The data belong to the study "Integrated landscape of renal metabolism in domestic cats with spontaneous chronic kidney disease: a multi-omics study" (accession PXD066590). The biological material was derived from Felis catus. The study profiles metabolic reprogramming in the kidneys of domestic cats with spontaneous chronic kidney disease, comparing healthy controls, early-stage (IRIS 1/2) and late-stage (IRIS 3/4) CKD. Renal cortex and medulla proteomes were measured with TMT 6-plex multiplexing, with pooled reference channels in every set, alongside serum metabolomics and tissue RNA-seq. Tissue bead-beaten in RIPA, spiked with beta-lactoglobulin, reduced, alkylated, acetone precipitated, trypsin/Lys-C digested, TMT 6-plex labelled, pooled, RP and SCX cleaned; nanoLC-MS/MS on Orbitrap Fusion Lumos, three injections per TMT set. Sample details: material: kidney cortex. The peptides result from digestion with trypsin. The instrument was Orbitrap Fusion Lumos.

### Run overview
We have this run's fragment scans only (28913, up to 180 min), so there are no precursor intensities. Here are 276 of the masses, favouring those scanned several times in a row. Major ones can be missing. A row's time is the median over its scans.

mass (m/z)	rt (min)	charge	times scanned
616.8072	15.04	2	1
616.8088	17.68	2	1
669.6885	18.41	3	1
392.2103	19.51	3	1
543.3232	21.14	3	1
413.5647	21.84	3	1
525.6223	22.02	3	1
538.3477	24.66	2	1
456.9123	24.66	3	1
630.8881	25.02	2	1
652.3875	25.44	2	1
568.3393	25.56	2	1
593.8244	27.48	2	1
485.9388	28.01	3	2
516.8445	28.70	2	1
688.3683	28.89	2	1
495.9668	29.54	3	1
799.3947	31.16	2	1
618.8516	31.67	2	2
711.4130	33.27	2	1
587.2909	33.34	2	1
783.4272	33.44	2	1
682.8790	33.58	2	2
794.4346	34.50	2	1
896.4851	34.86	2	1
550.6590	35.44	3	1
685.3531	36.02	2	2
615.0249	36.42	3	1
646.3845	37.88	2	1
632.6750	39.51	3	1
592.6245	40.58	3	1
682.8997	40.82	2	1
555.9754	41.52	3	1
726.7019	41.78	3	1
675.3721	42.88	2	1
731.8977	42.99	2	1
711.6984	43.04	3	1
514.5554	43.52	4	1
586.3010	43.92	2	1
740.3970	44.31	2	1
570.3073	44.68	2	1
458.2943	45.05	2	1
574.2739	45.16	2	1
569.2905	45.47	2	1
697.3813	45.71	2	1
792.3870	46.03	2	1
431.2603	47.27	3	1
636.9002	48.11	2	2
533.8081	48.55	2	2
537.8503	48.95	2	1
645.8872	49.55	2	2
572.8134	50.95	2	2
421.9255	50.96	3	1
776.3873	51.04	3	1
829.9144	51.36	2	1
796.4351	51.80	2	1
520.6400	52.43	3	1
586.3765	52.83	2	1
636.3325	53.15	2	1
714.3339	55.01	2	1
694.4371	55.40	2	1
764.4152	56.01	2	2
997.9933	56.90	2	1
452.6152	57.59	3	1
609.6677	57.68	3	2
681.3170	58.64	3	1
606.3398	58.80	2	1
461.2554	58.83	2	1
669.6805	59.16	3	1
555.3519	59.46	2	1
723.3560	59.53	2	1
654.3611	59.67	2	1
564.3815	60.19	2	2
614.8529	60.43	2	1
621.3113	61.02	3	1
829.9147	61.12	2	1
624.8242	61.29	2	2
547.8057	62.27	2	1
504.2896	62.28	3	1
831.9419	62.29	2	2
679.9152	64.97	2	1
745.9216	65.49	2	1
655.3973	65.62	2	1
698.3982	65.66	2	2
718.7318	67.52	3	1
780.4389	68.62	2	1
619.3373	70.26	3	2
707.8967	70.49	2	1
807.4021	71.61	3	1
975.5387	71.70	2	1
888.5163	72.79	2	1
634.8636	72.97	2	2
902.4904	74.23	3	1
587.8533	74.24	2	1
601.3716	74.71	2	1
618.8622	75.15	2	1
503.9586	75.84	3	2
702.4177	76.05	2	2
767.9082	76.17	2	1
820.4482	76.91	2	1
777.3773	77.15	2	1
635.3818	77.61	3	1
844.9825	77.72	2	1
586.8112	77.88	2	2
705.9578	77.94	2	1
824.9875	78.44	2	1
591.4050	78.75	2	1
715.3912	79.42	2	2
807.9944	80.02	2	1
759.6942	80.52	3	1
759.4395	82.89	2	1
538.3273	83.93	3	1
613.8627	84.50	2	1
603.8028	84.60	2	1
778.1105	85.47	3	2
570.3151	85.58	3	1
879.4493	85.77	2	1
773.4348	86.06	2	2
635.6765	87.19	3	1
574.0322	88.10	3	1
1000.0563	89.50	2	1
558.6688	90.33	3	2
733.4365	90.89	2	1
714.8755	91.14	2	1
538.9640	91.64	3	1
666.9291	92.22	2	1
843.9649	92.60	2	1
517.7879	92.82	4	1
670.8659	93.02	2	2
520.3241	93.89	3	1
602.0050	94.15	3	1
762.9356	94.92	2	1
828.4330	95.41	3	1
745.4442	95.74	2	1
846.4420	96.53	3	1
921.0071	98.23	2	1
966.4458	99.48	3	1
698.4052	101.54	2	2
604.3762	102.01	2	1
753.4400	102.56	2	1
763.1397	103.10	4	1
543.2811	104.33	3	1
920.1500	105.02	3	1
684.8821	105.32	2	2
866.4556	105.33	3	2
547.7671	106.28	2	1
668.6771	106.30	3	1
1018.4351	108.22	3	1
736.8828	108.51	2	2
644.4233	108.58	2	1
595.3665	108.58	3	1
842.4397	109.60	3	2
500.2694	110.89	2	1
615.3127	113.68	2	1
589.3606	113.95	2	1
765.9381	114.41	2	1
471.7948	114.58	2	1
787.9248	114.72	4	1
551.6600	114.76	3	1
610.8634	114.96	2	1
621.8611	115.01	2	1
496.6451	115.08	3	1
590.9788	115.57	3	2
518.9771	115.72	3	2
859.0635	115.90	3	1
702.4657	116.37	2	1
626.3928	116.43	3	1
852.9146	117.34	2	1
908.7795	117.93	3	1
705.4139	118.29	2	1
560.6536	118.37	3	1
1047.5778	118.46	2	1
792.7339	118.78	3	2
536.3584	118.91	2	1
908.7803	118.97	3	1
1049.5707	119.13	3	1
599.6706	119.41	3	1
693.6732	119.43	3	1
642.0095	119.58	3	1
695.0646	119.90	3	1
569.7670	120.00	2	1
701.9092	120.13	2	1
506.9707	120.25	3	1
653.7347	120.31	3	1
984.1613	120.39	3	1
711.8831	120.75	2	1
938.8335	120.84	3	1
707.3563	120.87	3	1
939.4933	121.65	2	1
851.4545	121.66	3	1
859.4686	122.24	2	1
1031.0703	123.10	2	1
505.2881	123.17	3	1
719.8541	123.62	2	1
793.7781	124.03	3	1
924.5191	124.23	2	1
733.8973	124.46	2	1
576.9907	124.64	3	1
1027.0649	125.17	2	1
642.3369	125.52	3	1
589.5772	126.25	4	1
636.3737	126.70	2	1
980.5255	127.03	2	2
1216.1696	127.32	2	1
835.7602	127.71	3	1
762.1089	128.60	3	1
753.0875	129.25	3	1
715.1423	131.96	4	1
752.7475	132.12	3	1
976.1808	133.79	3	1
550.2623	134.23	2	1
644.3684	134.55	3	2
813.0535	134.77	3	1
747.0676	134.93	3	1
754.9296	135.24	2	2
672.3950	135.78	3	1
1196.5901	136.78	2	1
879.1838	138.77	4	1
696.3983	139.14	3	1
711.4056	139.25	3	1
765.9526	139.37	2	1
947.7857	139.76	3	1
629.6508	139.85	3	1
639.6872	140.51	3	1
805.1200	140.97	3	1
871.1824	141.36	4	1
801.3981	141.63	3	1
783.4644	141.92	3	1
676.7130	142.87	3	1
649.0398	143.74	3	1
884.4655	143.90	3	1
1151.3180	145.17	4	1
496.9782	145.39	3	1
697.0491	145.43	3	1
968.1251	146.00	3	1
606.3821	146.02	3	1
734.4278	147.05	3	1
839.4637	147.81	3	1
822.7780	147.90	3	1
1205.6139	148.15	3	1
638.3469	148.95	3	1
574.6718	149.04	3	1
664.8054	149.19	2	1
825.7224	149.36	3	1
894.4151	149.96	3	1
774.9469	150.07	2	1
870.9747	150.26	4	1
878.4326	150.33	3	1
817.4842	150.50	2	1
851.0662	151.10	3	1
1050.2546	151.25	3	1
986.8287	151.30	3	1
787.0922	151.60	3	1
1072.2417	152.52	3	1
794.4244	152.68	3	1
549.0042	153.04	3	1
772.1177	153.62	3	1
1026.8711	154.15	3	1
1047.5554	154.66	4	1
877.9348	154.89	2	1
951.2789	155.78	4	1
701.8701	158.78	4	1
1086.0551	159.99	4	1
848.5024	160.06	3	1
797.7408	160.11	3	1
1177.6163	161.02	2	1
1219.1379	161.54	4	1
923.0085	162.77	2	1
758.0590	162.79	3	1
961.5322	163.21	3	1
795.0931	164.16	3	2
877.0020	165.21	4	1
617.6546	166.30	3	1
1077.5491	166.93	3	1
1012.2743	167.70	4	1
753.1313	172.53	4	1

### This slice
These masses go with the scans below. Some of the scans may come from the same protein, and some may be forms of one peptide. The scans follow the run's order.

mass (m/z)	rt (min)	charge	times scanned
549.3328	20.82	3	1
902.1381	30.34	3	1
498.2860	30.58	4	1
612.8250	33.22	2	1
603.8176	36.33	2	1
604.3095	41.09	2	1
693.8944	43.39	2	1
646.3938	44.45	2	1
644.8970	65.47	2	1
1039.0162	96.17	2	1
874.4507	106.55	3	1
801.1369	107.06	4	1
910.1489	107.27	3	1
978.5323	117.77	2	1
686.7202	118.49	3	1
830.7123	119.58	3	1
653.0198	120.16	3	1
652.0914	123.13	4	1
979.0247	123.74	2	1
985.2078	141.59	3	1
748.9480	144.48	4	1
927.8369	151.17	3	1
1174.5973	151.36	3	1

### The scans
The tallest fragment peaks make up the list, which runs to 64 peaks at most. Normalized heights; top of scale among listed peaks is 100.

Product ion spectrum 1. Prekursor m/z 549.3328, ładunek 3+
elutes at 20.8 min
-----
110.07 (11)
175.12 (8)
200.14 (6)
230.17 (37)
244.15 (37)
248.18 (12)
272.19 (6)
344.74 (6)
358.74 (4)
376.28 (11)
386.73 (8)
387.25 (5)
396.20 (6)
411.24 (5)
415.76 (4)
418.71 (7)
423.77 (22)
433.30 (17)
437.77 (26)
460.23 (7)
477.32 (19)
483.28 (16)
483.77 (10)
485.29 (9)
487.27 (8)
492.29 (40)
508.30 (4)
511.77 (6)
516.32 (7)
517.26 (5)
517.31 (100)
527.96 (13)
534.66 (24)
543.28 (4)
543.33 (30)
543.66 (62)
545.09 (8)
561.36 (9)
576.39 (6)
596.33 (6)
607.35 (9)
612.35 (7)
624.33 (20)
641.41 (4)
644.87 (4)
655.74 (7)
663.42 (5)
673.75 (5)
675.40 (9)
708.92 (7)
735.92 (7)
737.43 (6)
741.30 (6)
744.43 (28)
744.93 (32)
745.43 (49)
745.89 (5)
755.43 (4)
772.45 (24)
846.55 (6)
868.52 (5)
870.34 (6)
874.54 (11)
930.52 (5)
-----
Rank 1: [+229.1629]-K[+229.1629]EGTPNQGK[+229.1629] - 0.99
Peak identities: 230.17: cleaved tag, 358.74: b2^2, 376.28: y1, 386.73: y5^2, 387.25: b3^2, 433.30: y2, 437.77: b4^2, 543.33: b6^2, 543.66: precursor-NH3^3, 561.36: y3, 607.35: b7^2, 675.40: y4, 755.43: y5-NH3, 772.45: y5, 846.55: a4, 874.54: b4, 930.52: y7

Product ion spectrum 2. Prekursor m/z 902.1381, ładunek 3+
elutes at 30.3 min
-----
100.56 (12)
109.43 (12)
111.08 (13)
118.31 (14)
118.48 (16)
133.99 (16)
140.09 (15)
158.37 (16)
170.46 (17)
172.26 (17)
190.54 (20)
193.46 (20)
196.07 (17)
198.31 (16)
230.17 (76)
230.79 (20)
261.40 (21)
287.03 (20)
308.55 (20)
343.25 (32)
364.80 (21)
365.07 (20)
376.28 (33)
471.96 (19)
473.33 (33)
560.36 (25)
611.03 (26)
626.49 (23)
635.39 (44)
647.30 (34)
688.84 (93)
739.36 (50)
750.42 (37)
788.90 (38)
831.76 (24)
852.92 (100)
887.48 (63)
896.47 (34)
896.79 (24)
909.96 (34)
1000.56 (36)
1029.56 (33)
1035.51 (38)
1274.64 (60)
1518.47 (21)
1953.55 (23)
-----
Rank 1: [+229.1629]-C[+57.0215]QEPC[+57.0215]K[+229.1629]DTVQIHDTTGK[+229.1629] - 0.99
Peak identities: 230.17: cleaved tag, 376.28: y1, 635.39: y4, 647.30: b3, 688.84: b7^2, 739.36: b8^2, 750.42: y5, 788.90: b9^2, 852.92: b10^2, 887.48: y6, 896.47: precursor-NH3^3, 1000.56: y7, 1029.56: y14^2, 1035.51: b13^2

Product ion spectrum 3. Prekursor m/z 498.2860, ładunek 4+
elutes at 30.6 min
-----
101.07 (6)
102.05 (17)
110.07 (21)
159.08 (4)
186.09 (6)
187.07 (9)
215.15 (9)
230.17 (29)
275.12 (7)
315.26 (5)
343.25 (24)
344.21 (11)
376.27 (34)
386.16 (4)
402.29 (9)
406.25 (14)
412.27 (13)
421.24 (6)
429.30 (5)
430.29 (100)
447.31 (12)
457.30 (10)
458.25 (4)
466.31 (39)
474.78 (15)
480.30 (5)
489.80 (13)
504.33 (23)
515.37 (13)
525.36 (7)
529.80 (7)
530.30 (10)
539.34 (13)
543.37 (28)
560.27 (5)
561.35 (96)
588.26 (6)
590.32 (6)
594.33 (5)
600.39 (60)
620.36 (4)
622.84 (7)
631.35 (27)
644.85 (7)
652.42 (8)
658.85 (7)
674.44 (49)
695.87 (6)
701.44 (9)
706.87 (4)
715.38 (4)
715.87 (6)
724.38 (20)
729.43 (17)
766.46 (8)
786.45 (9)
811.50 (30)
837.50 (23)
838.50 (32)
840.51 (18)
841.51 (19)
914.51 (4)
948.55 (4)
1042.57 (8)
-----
Rank 1: [+229.1629]-LSIGEGQQHHLGGAK[+229.1629] - 0.99
Peak identities: 101.07: Q immonium, 102.05: E immonium, 110.07: H immonium, 159.08: internal-GE-CO, 186.09: internal-GQ, 187.07: internal-GE, 230.17: cleaved tag, 275.12: internal-HH, 315.26: a1, 343.25: b1, 376.27: y1, 402.29: a2, 406.25: y6^2, 412.27: b2-H2O, 421.24: y10^3, 429.30: y2-H2O, 430.29: b2, 447.31: y2, 474.78: y7^2, 504.33: y3, 515.37: a3, 525.36: b3-H2O, 530.30: y8-NH3^2, 543.37: b3, 561.35: y4, 590.32: b9^2, 594.33: y9-NH3^2, 600.39: b4, 622.84: y10-NH3^2, 631.35: y10^2, 658.85: b10^2, 674.44: y5, 695.87: y11^2, 701.44: a5, 706.87: b11-NH3^2, 715.38: y12-H2O^2, 715.87: y12-NH3^2, 724.38: y12^2, 729.43: b5, 786.45: b6, 811.50: y6, 914.51: b7, 948.55: y7, 1042.57: b8

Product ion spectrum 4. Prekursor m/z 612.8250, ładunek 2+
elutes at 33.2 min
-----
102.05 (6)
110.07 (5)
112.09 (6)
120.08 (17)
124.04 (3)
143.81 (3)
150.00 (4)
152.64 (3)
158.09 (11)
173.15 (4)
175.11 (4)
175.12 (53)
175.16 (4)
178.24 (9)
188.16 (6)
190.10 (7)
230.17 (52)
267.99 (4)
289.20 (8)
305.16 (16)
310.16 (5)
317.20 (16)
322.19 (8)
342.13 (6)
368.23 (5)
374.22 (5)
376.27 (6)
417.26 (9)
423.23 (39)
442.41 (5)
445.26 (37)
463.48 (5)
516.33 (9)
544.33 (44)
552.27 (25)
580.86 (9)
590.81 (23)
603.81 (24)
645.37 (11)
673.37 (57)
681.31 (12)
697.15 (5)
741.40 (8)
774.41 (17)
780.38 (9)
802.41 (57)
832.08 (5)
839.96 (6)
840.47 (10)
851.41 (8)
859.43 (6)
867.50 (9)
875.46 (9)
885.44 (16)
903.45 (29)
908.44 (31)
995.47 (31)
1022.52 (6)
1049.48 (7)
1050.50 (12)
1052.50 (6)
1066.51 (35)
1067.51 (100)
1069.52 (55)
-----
Rank 1: [+229.1629]-SGAVEETFR - 0.99
Peak identities: 102.05: E immonium, 112.09: R-NH3 immonium, 120.08: F immonium, 158.09: y1-NH3, 175.12: y1, 230.17: cleaved tag, 289.20: a1, 305.16: y2-NH3, 317.20: b1, 322.19: y2, 374.22: b2, 417.26: a3, 423.23: y3, 445.26: b3, 516.33: a4, 544.33: b4, 552.27: y4, 603.81: precursor-H2O^2, 645.37: a5, 673.37: b5, 681.31: y5, 774.41: a6, 780.38: y6, 802.41: b6, 851.41: y7, 875.46: a7, 885.44: b7-H2O, 903.45: b7, 908.44: y8

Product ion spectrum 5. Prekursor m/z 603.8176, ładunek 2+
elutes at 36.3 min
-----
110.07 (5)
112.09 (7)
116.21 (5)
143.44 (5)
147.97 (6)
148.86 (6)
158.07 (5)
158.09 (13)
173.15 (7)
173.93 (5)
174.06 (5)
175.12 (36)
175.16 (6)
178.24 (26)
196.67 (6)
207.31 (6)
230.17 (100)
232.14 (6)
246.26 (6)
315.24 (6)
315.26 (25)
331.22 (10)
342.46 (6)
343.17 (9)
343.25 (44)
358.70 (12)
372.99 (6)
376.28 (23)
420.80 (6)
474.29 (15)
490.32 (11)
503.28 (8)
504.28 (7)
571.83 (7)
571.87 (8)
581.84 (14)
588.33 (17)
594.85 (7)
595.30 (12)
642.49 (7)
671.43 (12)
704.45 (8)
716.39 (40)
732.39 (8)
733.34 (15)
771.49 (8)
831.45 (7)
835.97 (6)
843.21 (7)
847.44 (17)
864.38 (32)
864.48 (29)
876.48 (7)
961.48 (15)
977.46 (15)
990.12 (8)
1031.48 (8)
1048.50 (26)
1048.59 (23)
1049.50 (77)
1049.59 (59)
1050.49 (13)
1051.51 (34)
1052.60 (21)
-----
Rank 1: [+229.1629]-LMNQMNAR - 0.99
Peak identities: 112.09: R-NH3 immonium, 158.09: y1-NH3, 175.12: y1, 230.17: cleaved tag, 315.26: a1, 343.17: y3-NH3, 343.25: b1, 474.29: b2, 588.33: b3, 595.30: precursor-NH3^2, 716.39: b4, 733.34: y6, 847.44: b5, 864.38: y7, 961.48: b6

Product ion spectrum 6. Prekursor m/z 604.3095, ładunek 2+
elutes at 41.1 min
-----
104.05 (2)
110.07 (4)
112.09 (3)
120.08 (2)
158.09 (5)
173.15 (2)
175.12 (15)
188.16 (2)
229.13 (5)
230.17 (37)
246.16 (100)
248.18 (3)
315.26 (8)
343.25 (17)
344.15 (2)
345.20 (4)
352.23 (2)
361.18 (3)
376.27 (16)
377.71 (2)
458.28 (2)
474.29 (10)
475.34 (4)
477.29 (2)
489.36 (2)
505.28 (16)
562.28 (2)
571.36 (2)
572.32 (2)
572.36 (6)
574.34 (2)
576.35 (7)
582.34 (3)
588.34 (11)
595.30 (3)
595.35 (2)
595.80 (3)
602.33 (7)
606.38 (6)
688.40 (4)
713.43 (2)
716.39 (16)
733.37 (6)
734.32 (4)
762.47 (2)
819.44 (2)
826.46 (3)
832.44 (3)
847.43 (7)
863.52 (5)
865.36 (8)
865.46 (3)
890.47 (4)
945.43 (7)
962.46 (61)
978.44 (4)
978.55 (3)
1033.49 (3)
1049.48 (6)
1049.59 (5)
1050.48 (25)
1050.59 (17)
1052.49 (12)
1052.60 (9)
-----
Relative to scan 5, this peptide measures about 0.98 Da heavier. Shared peaks include scan 5's b1, b2, b3, b4, b5 and y1. Moved by the same mass: that scan's b6 to 962.46, y6 to 734.32, y7 to 865.36.
Rank 1: [+229.1629]-LMNQMN[+0.9840]AR - 0.99
Peak identities: 104.05: M immonium, 112.09: R-NH3 immonium, 158.09: y1-NH3, 175.12: y1, 229.13: y2-NH3, 230.17: cleaved tag, 246.16: y2, 315.26: a1, 343.25: b1, 344.15: y3-NH3, 361.18: y3, 474.29: b2, 588.34: b3, 595.30: precursor-H2O^2, 595.80: precursor-NH3^2, 688.40: a4, 716.39: b4, 734.32: y6, 819.44: a5, 847.43: b5, 865.36: y7, 945.43: b6-NH3, 962.46: b6

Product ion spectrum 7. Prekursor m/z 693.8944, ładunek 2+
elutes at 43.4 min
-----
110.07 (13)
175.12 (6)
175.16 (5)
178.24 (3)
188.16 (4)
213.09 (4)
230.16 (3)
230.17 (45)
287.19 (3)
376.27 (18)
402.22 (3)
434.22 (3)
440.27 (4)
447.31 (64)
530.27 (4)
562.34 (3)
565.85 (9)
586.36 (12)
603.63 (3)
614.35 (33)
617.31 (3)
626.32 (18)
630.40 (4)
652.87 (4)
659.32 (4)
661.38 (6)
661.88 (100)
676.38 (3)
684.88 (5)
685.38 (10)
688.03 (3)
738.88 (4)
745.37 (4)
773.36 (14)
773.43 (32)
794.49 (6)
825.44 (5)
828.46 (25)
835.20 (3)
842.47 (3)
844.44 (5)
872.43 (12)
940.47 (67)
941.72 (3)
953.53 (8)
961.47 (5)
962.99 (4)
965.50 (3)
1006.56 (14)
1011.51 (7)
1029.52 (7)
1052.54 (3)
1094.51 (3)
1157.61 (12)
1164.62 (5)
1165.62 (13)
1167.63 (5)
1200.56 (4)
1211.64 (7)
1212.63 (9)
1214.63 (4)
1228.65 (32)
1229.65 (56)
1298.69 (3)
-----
Rank 1: not identified

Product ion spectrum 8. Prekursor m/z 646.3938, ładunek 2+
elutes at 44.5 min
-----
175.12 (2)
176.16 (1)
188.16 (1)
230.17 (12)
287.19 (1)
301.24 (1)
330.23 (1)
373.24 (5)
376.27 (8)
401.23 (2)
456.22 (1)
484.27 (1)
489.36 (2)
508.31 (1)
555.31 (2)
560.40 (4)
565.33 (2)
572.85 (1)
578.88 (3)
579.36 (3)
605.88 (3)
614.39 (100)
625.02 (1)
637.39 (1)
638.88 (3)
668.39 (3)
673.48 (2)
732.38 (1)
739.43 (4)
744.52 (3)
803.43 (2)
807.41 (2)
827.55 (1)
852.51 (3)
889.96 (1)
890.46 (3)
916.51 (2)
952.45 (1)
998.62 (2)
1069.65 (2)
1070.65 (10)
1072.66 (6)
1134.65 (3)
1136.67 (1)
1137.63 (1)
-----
Rank 1: [+229.1629]-GNM[+15.9949]ALAIK[+229.1629] - 0.99
Peak identities: 230.17: cleaved tag, 287.19: b1, 373.24: a2, 376.27: y1, 401.23: b2, 484.27: b3-CH4SO, 489.36: y2, 555.31: b4-CH4SO, 560.40: y3, 614.39: precursor-CH4SO^2, 637.39: precursor-H2O^2, 668.39: b5-CH4SO, 673.48: y4, 739.43: b6-CH4SO, 744.52: y5, 803.43: b6, 827.55: y6-CH4SO, 852.51: b7-CH4SO, 916.51: b7

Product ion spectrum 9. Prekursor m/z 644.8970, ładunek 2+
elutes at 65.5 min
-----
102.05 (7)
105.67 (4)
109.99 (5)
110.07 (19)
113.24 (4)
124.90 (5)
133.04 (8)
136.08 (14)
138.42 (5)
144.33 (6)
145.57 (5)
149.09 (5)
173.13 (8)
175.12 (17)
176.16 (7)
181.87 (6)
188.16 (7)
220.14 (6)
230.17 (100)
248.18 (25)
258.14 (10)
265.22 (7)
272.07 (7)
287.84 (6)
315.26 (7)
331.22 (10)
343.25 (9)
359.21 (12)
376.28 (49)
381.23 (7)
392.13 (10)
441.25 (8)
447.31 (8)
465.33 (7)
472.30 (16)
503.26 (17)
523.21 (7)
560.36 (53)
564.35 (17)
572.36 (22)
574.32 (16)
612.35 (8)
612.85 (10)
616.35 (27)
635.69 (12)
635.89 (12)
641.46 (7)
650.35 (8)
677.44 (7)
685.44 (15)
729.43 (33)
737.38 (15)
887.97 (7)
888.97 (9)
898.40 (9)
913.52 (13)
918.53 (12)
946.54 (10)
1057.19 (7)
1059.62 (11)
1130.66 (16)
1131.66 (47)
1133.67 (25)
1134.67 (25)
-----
Rank 1: [+229.1629]-EGSLLPSK[+229.1629] - 0.90
Peak identities: 102.05: E immonium, 230.17: cleaved tag, 258.14: internal-GSL, 331.22: a1, 359.21: b1, 376.28: y1, 503.26: b3, 560.36: y3, 616.35: b4, 635.89: precursor-H2O^2, 729.43: b5, 913.52: b7

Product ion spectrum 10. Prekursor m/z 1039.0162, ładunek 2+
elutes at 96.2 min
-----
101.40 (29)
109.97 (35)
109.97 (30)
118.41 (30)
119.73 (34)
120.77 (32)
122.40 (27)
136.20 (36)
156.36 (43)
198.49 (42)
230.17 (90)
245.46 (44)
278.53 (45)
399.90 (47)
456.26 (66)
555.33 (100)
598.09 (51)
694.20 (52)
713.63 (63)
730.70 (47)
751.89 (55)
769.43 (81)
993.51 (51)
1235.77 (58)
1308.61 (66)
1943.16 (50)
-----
Rank 1: [+229.1629]-PEVVDTC[+57.0215]SLASPASVC[+57.0215]R - 0.60
Peak identities: 230.17: cleaved tag, 456.26: b2, 555.33: b3, 769.43: b5, 1308.61: y12

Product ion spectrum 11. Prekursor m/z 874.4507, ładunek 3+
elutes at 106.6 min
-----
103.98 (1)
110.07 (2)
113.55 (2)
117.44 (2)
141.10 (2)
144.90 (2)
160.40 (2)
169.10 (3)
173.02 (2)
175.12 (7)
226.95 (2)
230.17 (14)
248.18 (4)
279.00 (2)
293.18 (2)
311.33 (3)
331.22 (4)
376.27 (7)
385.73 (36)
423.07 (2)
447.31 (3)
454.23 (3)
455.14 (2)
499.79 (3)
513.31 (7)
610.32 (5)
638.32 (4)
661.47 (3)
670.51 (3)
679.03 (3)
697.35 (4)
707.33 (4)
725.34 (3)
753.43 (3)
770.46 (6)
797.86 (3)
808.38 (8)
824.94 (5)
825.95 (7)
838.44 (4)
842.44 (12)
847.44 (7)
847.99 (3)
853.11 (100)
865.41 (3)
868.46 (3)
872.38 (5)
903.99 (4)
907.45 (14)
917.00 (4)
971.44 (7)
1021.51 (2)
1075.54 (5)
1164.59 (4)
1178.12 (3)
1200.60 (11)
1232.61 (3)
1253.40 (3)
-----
Rank 1: [+229.1629]-TC[+57.0215]FSM[+15.9949]VPAVQQELDTRPQLR - 0.90
Peak identities: 175.12: y1, 230.17: cleaved tag, 331.22: b1, 385.73: y6^2, 499.79: y8^2, 513.31: y4, 610.32: a3, 638.32: b3, 697.35: a4, 707.33: b4-H2O, 725.34: b4, 753.43: y6-NH3, 770.46: y6, 808.38: b5-CH4SO, 825.95: y14^2, 853.11: precursor-CH4SO^3, 872.38: b5, 907.45: b6-CH4SO, 971.44: b6, 1075.54: b8-CH4SO

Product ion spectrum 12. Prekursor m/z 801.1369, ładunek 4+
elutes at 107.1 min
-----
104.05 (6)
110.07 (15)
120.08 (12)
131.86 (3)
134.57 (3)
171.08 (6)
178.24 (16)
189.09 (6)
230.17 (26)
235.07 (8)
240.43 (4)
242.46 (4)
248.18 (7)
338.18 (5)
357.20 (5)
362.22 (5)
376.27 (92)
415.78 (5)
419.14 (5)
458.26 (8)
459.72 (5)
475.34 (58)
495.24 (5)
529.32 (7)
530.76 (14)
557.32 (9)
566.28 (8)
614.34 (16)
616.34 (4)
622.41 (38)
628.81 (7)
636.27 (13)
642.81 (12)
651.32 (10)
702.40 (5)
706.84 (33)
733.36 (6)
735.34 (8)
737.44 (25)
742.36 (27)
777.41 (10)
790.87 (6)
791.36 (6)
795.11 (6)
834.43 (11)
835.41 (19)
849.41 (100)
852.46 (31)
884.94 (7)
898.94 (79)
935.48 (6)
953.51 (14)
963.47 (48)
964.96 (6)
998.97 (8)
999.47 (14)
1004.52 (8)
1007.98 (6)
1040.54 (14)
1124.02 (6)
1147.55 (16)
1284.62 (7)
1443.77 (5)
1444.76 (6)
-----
Rank 1: [+229.1629]-GGNVGYGEPSHQADVVMSM[+15.9949]STDDFVK[+229.1629] - 0.90 / [+229.1629]-GGNVGYGEPSHQADVVM[+15.9949]SMSTDDFVK[+229.1629] - 0.10
Positional isomers that this scan does not fully resolve.
Peak identities, assuming the first: 104.05: M immonium, 110.07: H immonium, 120.08: F immonium, 171.08: internal-ST-H2O, 189.09: internal-ST, 230.17: cleaved tag, 235.07: internal-SM[+15.9949], 376.27: y1, 419.14: internal-STDD, 458.26: b3, 475.34: y2, 557.32: b4, 614.34: b5, 622.41: y3, 636.27: internal-PSHQAD, 642.81: b11^2, 706.84: b12^2, 733.36: b13-H2O^2, 737.44: y4, 742.36: b13^2, 777.41: b6, 790.87: b14-H2O^2, 791.36: b14-NH3^2, 834.43: b7, 849.41: b15^2, 852.46: y5, 898.94: b16^2, 935.48: a8, 953.51: y6, 963.47: b8, 998.97: b18-H2O^2, 999.47: b18-NH3^2, 1007.98: b18^2, 1040.54: y7, 1147.55: b10, 1284.62: b11

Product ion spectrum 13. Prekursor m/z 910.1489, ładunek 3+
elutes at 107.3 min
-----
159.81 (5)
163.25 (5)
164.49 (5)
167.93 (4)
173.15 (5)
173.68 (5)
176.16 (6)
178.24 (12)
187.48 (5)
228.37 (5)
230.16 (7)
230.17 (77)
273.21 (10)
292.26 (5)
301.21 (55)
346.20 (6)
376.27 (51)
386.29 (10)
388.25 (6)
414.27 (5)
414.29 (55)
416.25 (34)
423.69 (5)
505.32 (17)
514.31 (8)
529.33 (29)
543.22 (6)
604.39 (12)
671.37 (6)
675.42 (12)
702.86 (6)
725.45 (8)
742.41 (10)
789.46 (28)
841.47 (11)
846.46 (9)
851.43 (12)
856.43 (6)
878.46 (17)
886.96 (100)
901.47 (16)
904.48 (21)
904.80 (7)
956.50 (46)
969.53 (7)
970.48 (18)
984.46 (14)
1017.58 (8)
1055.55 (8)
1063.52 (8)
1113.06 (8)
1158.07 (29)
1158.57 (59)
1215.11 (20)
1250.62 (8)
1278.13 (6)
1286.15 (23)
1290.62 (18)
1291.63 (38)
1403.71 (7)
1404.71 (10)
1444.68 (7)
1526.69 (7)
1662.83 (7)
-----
Rank 1: [+229.1629]-ALPC[+57.0215]AVDVRDEQQIN[+0.9840]NAVEK[+229.1629] - 0.99
Peak identities: 230.17: cleaved tag, 273.21: a1, 301.21: b1, 376.27: y1, 386.29: a2, 414.29: b2, 505.32: y2, 543.22: internal-PC[+57.0215]AVD, 604.39: y3, 671.37: b4, 675.42: y4, 742.41: b5, 789.46: y5, 841.47: b6, 856.43: b13^2, 886.96: y13^2, 956.50: b7, 970.48: b15^2, 1017.58: y7, 1158.07: y18^2, 1158.57: y18^2 iso1

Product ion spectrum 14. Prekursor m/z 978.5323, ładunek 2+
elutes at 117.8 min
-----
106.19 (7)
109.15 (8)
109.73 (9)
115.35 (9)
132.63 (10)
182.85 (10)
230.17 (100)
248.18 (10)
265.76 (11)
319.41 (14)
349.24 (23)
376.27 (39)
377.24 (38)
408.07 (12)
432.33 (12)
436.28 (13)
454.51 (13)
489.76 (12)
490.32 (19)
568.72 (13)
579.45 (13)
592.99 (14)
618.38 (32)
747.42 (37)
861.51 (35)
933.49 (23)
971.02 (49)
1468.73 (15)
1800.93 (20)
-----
Rank 1: [+229.1629]-FLQEIYNSNNQK[+229.1629] - 0.99
Peak identities: 230.17: cleaved tag, 349.24: a1, 376.27: y1, 377.24: b1, 490.32: b2, 618.38: b3, 747.42: b4, 933.49: y6

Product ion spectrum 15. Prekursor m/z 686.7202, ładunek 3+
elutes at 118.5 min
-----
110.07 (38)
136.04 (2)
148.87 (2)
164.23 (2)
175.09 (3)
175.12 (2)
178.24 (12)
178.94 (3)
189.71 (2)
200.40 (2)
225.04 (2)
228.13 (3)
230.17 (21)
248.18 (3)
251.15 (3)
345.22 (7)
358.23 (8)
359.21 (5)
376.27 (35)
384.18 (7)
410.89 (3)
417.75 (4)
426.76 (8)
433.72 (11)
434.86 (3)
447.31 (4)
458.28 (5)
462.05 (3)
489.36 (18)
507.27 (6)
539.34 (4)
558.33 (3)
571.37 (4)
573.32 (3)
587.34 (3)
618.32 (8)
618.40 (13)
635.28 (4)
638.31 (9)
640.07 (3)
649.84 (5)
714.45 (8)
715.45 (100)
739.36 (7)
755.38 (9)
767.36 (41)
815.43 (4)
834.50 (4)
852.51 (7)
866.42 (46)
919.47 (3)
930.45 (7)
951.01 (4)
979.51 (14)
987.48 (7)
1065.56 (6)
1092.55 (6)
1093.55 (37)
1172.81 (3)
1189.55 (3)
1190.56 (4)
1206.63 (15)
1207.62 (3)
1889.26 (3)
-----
Rank 1: [+229.1629]-GGYMEVINLHPEIK[+229.1629] - 0.99
Peak identities: 110.07: H immonium, 228.13: internal-IN, 230.17: cleaved tag, 251.15: internal-LH, 358.23: y4^2, 376.27: y1, 417.75: y5-H2O^2, 426.76: y5^2, 489.36: y2, 507.27: b3, 618.40: y3, 638.31: b4, 715.45: y4, 739.36: a5, 767.36: b5, 834.50: y5-H2O, 852.51: y5, 866.42: b6, 979.51: b7, 1065.56: a8, 1093.55: b8, 1206.63: b9

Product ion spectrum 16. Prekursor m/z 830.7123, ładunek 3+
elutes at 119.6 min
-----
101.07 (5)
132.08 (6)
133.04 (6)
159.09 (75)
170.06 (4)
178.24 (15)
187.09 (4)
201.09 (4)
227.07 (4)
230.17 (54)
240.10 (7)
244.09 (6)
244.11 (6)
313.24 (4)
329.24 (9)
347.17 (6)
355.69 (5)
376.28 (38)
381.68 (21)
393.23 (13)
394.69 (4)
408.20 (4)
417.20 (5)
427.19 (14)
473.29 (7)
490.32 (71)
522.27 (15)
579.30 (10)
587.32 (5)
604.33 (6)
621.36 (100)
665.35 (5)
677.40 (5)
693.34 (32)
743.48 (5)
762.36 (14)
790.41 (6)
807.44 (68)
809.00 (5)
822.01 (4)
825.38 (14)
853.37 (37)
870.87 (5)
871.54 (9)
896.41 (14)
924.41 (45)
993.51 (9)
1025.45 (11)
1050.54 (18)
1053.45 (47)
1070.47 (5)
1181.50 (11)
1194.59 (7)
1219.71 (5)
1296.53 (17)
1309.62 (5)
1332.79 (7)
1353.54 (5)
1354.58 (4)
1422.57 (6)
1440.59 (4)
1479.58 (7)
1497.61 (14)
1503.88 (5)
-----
Rank 1: [+229.1629]-YEGNC[+57.0215]AEQDGSGWWMNK[+229.1629] - 0.99
Peak identities: 101.07: Q immonium, 133.04: C(cam) immonium, 159.09: W immonium, 201.09: internal-AE, 230.17: cleaved tag, 244.09: internal-QD, 244.11: internal-GW, 376.28: y1, 393.23: b1, 473.29: y2-NH3, 490.32: y2, 522.27: b2, 579.30: b3, 604.33: y3-NH3, 621.36: y3, 665.35: a4, 693.34: b4, 790.41: y4-NH3, 807.44: y4, 825.38: a5, 853.37: b5, 896.41: a6, 924.41: b6, 993.51: y5, 1025.45: a7, 1050.54: y6, 1053.45: b7, 1181.50: b8, 1194.59: y8, 1296.53: b9, 1309.62: y9, 1353.54: b10, 1422.57: b11-H2O, 1440.59: b11, 1497.61: b12

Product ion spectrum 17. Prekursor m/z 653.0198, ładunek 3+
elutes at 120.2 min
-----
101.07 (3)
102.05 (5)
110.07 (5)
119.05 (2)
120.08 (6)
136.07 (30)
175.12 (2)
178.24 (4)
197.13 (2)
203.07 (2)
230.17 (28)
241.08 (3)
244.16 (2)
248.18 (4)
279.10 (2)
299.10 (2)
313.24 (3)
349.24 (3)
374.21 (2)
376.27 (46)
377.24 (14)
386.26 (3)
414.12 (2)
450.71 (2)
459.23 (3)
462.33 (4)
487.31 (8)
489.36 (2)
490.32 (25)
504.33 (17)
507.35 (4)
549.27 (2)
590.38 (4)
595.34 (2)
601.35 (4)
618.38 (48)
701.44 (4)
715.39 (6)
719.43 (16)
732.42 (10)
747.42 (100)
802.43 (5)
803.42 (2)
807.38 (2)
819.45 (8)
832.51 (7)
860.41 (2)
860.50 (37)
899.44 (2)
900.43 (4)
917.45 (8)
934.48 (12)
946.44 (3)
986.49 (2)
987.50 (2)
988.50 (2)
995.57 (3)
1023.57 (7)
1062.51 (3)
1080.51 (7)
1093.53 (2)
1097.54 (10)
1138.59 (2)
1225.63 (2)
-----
Relative to scan 14, the neutral mass is about 0.99 Da heavier. Shared peaks include scan 14's b1, b2, b3, b4 and y1. Shifted by that mass: scan 14's y6 to 934.48.
Rank 1: [+229.1629]-FLQEIYN[+0.9840]SNNQK[+229.1629] - 0.99
Peak identities: 101.07: Q immonium, 102.05: E immonium, 120.08: F immonium, 136.07: Y immonium, 203.07: internal-N[+0.9840]S, 230.17: cleaved tag, 244.16: y2-NH3^2, 279.10: internal-YN[+0.9840], 349.24: a1, 376.27: y1, 377.24: b1, 459.23: y6-NH3^2, 462.33: a2, 487.31: y2-NH3, 490.32: b2, 504.33: y2, 549.27: y7^2, 590.38: a3, 601.35: b3-NH3, 618.38: b3, 715.39: y4-NH3, 719.43: a4, 732.42: y4, 747.42: b4, 802.43: y5-NH3, 819.45: y5, 832.51: a5, 860.50: b5, 917.45: y6-NH3, 934.48: y6, 995.57: a6, 1023.57: b6, 1080.51: y7-NH3, 1097.54: y7, 1138.59: b7, 1225.63: b8

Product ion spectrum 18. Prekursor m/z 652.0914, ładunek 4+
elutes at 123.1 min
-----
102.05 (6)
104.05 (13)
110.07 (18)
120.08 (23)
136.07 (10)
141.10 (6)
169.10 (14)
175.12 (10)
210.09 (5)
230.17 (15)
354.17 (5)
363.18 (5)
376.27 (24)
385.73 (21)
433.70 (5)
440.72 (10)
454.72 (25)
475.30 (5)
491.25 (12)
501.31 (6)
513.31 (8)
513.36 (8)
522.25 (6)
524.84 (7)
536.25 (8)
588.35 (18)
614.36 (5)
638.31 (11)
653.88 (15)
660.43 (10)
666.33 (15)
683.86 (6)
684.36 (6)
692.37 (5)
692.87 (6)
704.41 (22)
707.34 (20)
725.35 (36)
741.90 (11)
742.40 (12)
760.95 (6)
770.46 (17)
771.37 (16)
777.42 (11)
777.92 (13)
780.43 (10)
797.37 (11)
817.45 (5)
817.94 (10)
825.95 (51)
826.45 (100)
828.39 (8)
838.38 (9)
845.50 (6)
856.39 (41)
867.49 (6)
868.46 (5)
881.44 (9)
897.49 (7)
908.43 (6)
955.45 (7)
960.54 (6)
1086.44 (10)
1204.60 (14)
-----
Compared with scan 11, the neutral mass is about 15.99 Da lighter. Shared peaks include scan 11's b3, b4, y1, y4, y6, y6^2 and y14^2. Shifted by that mass: that scan's b5 to 856.39, b6 to 955.45.
Rank 1: [+229.1629]-TC[+57.0215]FSMVPAVQQELDTRPQLR - 0.99
Peak identities: 102.05: E immonium, 104.05: M immonium, 120.08: F immonium, 175.12: y1, 230.17: cleaved tag, 385.73: y6^2, 491.25: b2, 513.31: y4, 638.31: b3, 692.37: y11^2, 692.87: y11^2 iso1, 707.34: b4-H2O, 725.35: b4, 741.90: y12^2, 742.40: y12^2 iso1, 770.46: y6, 777.42: y13^2, 777.92: y13^2 iso1, 825.95: y14^2, 826.45: y14^2 iso1, 828.39: a5, 838.38: b5-H2O, 856.39: b5, 868.46: y7-NH3, 955.45: b6, 1204.60: b9-H2O

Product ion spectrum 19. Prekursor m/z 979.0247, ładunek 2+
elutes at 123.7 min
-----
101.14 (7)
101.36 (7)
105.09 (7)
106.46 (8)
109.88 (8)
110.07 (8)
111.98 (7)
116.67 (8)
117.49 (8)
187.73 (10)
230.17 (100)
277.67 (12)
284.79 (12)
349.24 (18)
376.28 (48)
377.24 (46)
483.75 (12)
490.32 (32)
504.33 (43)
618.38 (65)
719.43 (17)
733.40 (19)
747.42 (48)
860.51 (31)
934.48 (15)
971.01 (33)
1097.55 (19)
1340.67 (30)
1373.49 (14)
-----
Same neutral mass as scan 17, at another charge, but 4 min later. A modification may sit on another residue here, which would move the fragments between the two sites. The peaks in common include scan 17's b2, b3, b4, b5, y1, y2, y6 and y7.
Rank 1: [+229.1629]-FLQEIYNSNN[+0.9840]QK[+229.1629] - 0.75 / [+229.1629]-FLQEIYNSN[+0.9840]NQK[+229.1629] - 0.20
Positional isomers that this scan does not fully resolve.
Peak identities, assuming the first: 230.17: cleaved tag, 349.24: a1, 376.28: y1, 377.24: b1, 490.32: b2, 504.33: y2, 618.38: b3, 719.43: a4, 733.40: y4, 747.42: b4, 860.51: b5, 934.48: y6, 1097.55: y7

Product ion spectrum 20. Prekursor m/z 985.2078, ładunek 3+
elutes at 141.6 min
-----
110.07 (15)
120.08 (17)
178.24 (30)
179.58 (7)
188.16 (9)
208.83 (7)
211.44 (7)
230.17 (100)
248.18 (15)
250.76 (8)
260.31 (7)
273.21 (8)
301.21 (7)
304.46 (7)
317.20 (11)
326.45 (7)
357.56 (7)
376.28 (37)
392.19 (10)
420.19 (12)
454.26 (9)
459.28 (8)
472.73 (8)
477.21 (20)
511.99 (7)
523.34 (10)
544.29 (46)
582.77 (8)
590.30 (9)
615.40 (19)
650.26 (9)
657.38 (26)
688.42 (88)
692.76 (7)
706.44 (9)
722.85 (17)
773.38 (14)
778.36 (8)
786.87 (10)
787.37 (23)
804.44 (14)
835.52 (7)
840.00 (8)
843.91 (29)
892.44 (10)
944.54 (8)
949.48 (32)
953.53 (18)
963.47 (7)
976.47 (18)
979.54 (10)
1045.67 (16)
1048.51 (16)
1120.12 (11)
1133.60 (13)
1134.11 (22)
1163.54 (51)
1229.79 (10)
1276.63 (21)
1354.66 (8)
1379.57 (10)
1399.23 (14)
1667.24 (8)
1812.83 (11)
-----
Rank 1: [+229.1629]-AQDIFEDDIFATEAIK[+229.1629]PSQK[+229.1629] - 0.99
Peak identities: 120.08: F immonium, 230.17: cleaved tag, 273.21: a1, 301.21: b1, 376.28: y1, 523.34: y5^2, 544.29: b3, 615.40: y7^2, 657.38: b4, 688.42: y4, 804.44: b5, 944.54: y13-H2O^2, 979.54: precursor-NH3^3, 1045.67: y5, 1048.51: b7, 1133.60: b16^2, 1134.11: b16^2 iso1, 1163.54: b8, 1229.79: y7, 1276.63: b9

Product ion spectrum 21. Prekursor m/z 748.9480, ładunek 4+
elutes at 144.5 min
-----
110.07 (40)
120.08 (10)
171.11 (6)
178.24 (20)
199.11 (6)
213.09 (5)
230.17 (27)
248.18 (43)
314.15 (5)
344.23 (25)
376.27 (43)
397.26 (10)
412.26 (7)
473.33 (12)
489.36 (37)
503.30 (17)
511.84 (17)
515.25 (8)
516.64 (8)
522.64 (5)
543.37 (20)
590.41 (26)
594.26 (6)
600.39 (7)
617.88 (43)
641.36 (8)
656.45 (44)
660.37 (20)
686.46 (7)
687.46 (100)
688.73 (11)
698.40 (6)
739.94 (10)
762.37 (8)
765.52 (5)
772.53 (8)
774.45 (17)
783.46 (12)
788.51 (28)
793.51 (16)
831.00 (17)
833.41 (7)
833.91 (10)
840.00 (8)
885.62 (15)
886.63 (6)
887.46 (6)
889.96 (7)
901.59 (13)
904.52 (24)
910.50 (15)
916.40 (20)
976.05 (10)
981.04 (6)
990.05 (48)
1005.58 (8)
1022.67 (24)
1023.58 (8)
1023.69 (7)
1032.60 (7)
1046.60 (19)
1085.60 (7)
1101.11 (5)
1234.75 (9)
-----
Rank 1: no reliable match

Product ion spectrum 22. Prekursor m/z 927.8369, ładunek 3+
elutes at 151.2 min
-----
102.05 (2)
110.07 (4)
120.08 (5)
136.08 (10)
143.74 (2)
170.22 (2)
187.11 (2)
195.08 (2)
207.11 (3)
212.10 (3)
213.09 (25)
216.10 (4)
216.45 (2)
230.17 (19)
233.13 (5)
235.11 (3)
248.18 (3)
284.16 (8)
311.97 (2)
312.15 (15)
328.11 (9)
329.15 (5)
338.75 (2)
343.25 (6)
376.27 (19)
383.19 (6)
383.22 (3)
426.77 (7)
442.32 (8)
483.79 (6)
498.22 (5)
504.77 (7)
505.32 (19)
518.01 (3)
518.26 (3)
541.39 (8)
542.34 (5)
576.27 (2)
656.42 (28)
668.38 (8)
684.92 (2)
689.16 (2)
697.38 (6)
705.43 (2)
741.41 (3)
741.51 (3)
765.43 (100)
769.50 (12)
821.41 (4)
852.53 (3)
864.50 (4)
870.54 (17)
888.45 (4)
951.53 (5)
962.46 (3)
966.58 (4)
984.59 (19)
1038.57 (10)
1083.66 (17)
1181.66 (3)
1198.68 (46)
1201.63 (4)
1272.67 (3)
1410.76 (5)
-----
Rank 1: [+229.1629]-LVVDLTNVDPDVAYSSVPYEK[+229.1629] - 0.99
Peak identities: 102.05: E immonium, 136.08: Y immonium, 187.11: internal-SV, 207.11: internal-AY-CO, 213.09: internal-DP, 216.10: internal-TN, 230.17: cleaved tag, 235.11: internal-AY, 284.16: internal-SVP, 312.15: internal-VDP, 328.11: internal-DPD, 329.15: internal-NVD, 343.25: b1, 376.27: y1, 383.19: internal-PDVA, 383.22: y4^2, 442.32: b2, 505.32: y2, 541.39: b3, 656.42: b4, 668.38: y3, 741.51: a5, 765.43: y4, 769.50: b5, 852.53: b6-H2O, 864.50: y5, 870.54: b6, 951.53: y6, 966.58: b7-H2O, 984.59: b7, 1038.57: y7, 1083.66: b8, 1181.66: b9-NH3, 1198.68: b9, 1201.63: y8, 1272.67: y9, 1410.76: b11

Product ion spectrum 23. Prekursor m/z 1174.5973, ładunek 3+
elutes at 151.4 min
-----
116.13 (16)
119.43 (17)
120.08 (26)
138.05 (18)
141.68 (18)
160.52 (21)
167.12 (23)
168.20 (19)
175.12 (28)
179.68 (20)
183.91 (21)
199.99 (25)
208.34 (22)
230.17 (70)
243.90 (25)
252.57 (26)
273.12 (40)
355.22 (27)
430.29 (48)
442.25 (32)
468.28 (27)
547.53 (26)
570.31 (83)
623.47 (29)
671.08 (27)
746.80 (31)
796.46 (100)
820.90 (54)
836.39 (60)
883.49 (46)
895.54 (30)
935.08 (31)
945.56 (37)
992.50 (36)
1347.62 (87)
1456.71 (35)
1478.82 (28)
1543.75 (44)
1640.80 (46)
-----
Rank 1: [+229.1629]-LC[+57.0215]PPVSGQAAMDIVVNPPVPGEESFELFHR - 0.60
Peak identities: 120.08: F immonium, 175.12: y1, 230.17: cleaved tag, 273.12: internal-SGQ, 796.46: b5, 820.90: y14^2, 883.49: b6, 1347.62: y11, 1456.71: b12, 1543.75: y13, 1640.80: y14

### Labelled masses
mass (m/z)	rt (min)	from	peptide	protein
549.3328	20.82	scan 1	[+229.1629]-K[+229.1629]EGTPNQGK[+229.1629]	RRBP1
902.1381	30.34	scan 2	[+229.1629]-C[+57.0215]QEPC[+57.0215]K[+229.1629]DTVQIHDTTGK[+229.1629]	FGG
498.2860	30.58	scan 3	[+229.1629]-LSIGEGQQHHLGGAK[+229.1629]	FGG
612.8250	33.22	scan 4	[+229.1629]-SGAVEETFR	HSDL2
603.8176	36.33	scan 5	[+229.1629]-LMNQMNAR	HSDL2
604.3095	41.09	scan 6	[+229.1629]-LMNQMN[+0.9840]AR	HSDL2
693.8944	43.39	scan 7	unlabelled	-
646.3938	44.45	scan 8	[+229.1629]-GNM[+15.9949]ALAIK[+229.1629]	HSDL2
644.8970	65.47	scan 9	[+229.1629]-EGSLLPSK[+229.1629]	FAM21/CAPZIP domain-containing protein (A0ABI7WTT3)
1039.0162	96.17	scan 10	[+229.1629]-PEVVDTC[+57.0215]SLASPASVC[+57.0215]R (uncertain)	LTA4H, if the peptide is right
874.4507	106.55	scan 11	[+229.1629]-TC[+57.0215]FSM[+15.9949]VPAVQQELDTRPQLR	Isochorismatase domain containing 2 (A0ABI7ZZQ1)
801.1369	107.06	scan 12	[+229.1629]-GGNVGYGEPSHQADVVMSM[+15.9949]STDDFVK[+229.1629] (site uncertain)	HSDL2
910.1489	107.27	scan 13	[+229.1629]-ALPC[+57.0215]AVDVRDEQQIN[+0.9840]NAVEK[+229.1629]	HSDL2
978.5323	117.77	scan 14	[+229.1629]-FLQEIYNSNNQK[+229.1629]	FGG
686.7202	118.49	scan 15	[+229.1629]-GGYMEVINLHPEIK[+229.1629]	GPT2
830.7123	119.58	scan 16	[+229.1629]-YEGNC[+57.0215]AEQDGSGWWMNK[+229.1629]	FGG
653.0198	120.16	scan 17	[+229.1629]-FLQEIYN[+0.9840]SNNQK[+229.1629]	FGG
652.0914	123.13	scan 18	[+229.1629]-TC[+57.0215]FSMVPAVQQELDTRPQLR	Isochorismatase domain containing 2 (A0ABI7ZZQ1)
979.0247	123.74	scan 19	[+229.1629]-FLQEIYNSNN[+0.9840]QK[+229.1629] (site uncertain)	FGG
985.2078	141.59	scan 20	[+229.1629]-AQDIFEDDIFATEAIK[+229.1629]PSQK[+229.1629]	FAM21/CAPZIP domain-containing protein (A0ABI7WTT3)
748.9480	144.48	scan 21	unlabelled	-
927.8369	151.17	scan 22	[+229.1629]-LVVDLTNVDPDVAYSSVPYEK[+229.1629]	LTA4H
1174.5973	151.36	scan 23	[+229.1629]-LC[+57.0215]PPVSGQAAMDIVVNPPVPGEESFELFHR (uncertain)	GPT2, if the peptide is right

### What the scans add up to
- Scans 2, 3, 14, 16, 17 and 19: 4 peptides of Fibrinogen C-terminal domain-containing protein (FGG, A0ABI7YZQ5). These scans cover residues 135-146, 161-177, 359-375 and 429-443 of its 448 residues.
- Scans 4, 5, 6, 8, 12 and 13: 5 peptides of Hydroxysteroid dehydrogenase-like protein 2 (HSDL2, A0ABI7WY11). These scans cover residues 68-87, 307-315, 353-378, 399-406 and 410-417 of its 418 residues.
- Scans 9 and 20: 2 peptides of FAM21/CAPZIP domain-containing protein (LOC101096765, A0ABI7WTT3). These scans cover residues 549-556 and 1222-1241 of its 1332 residues.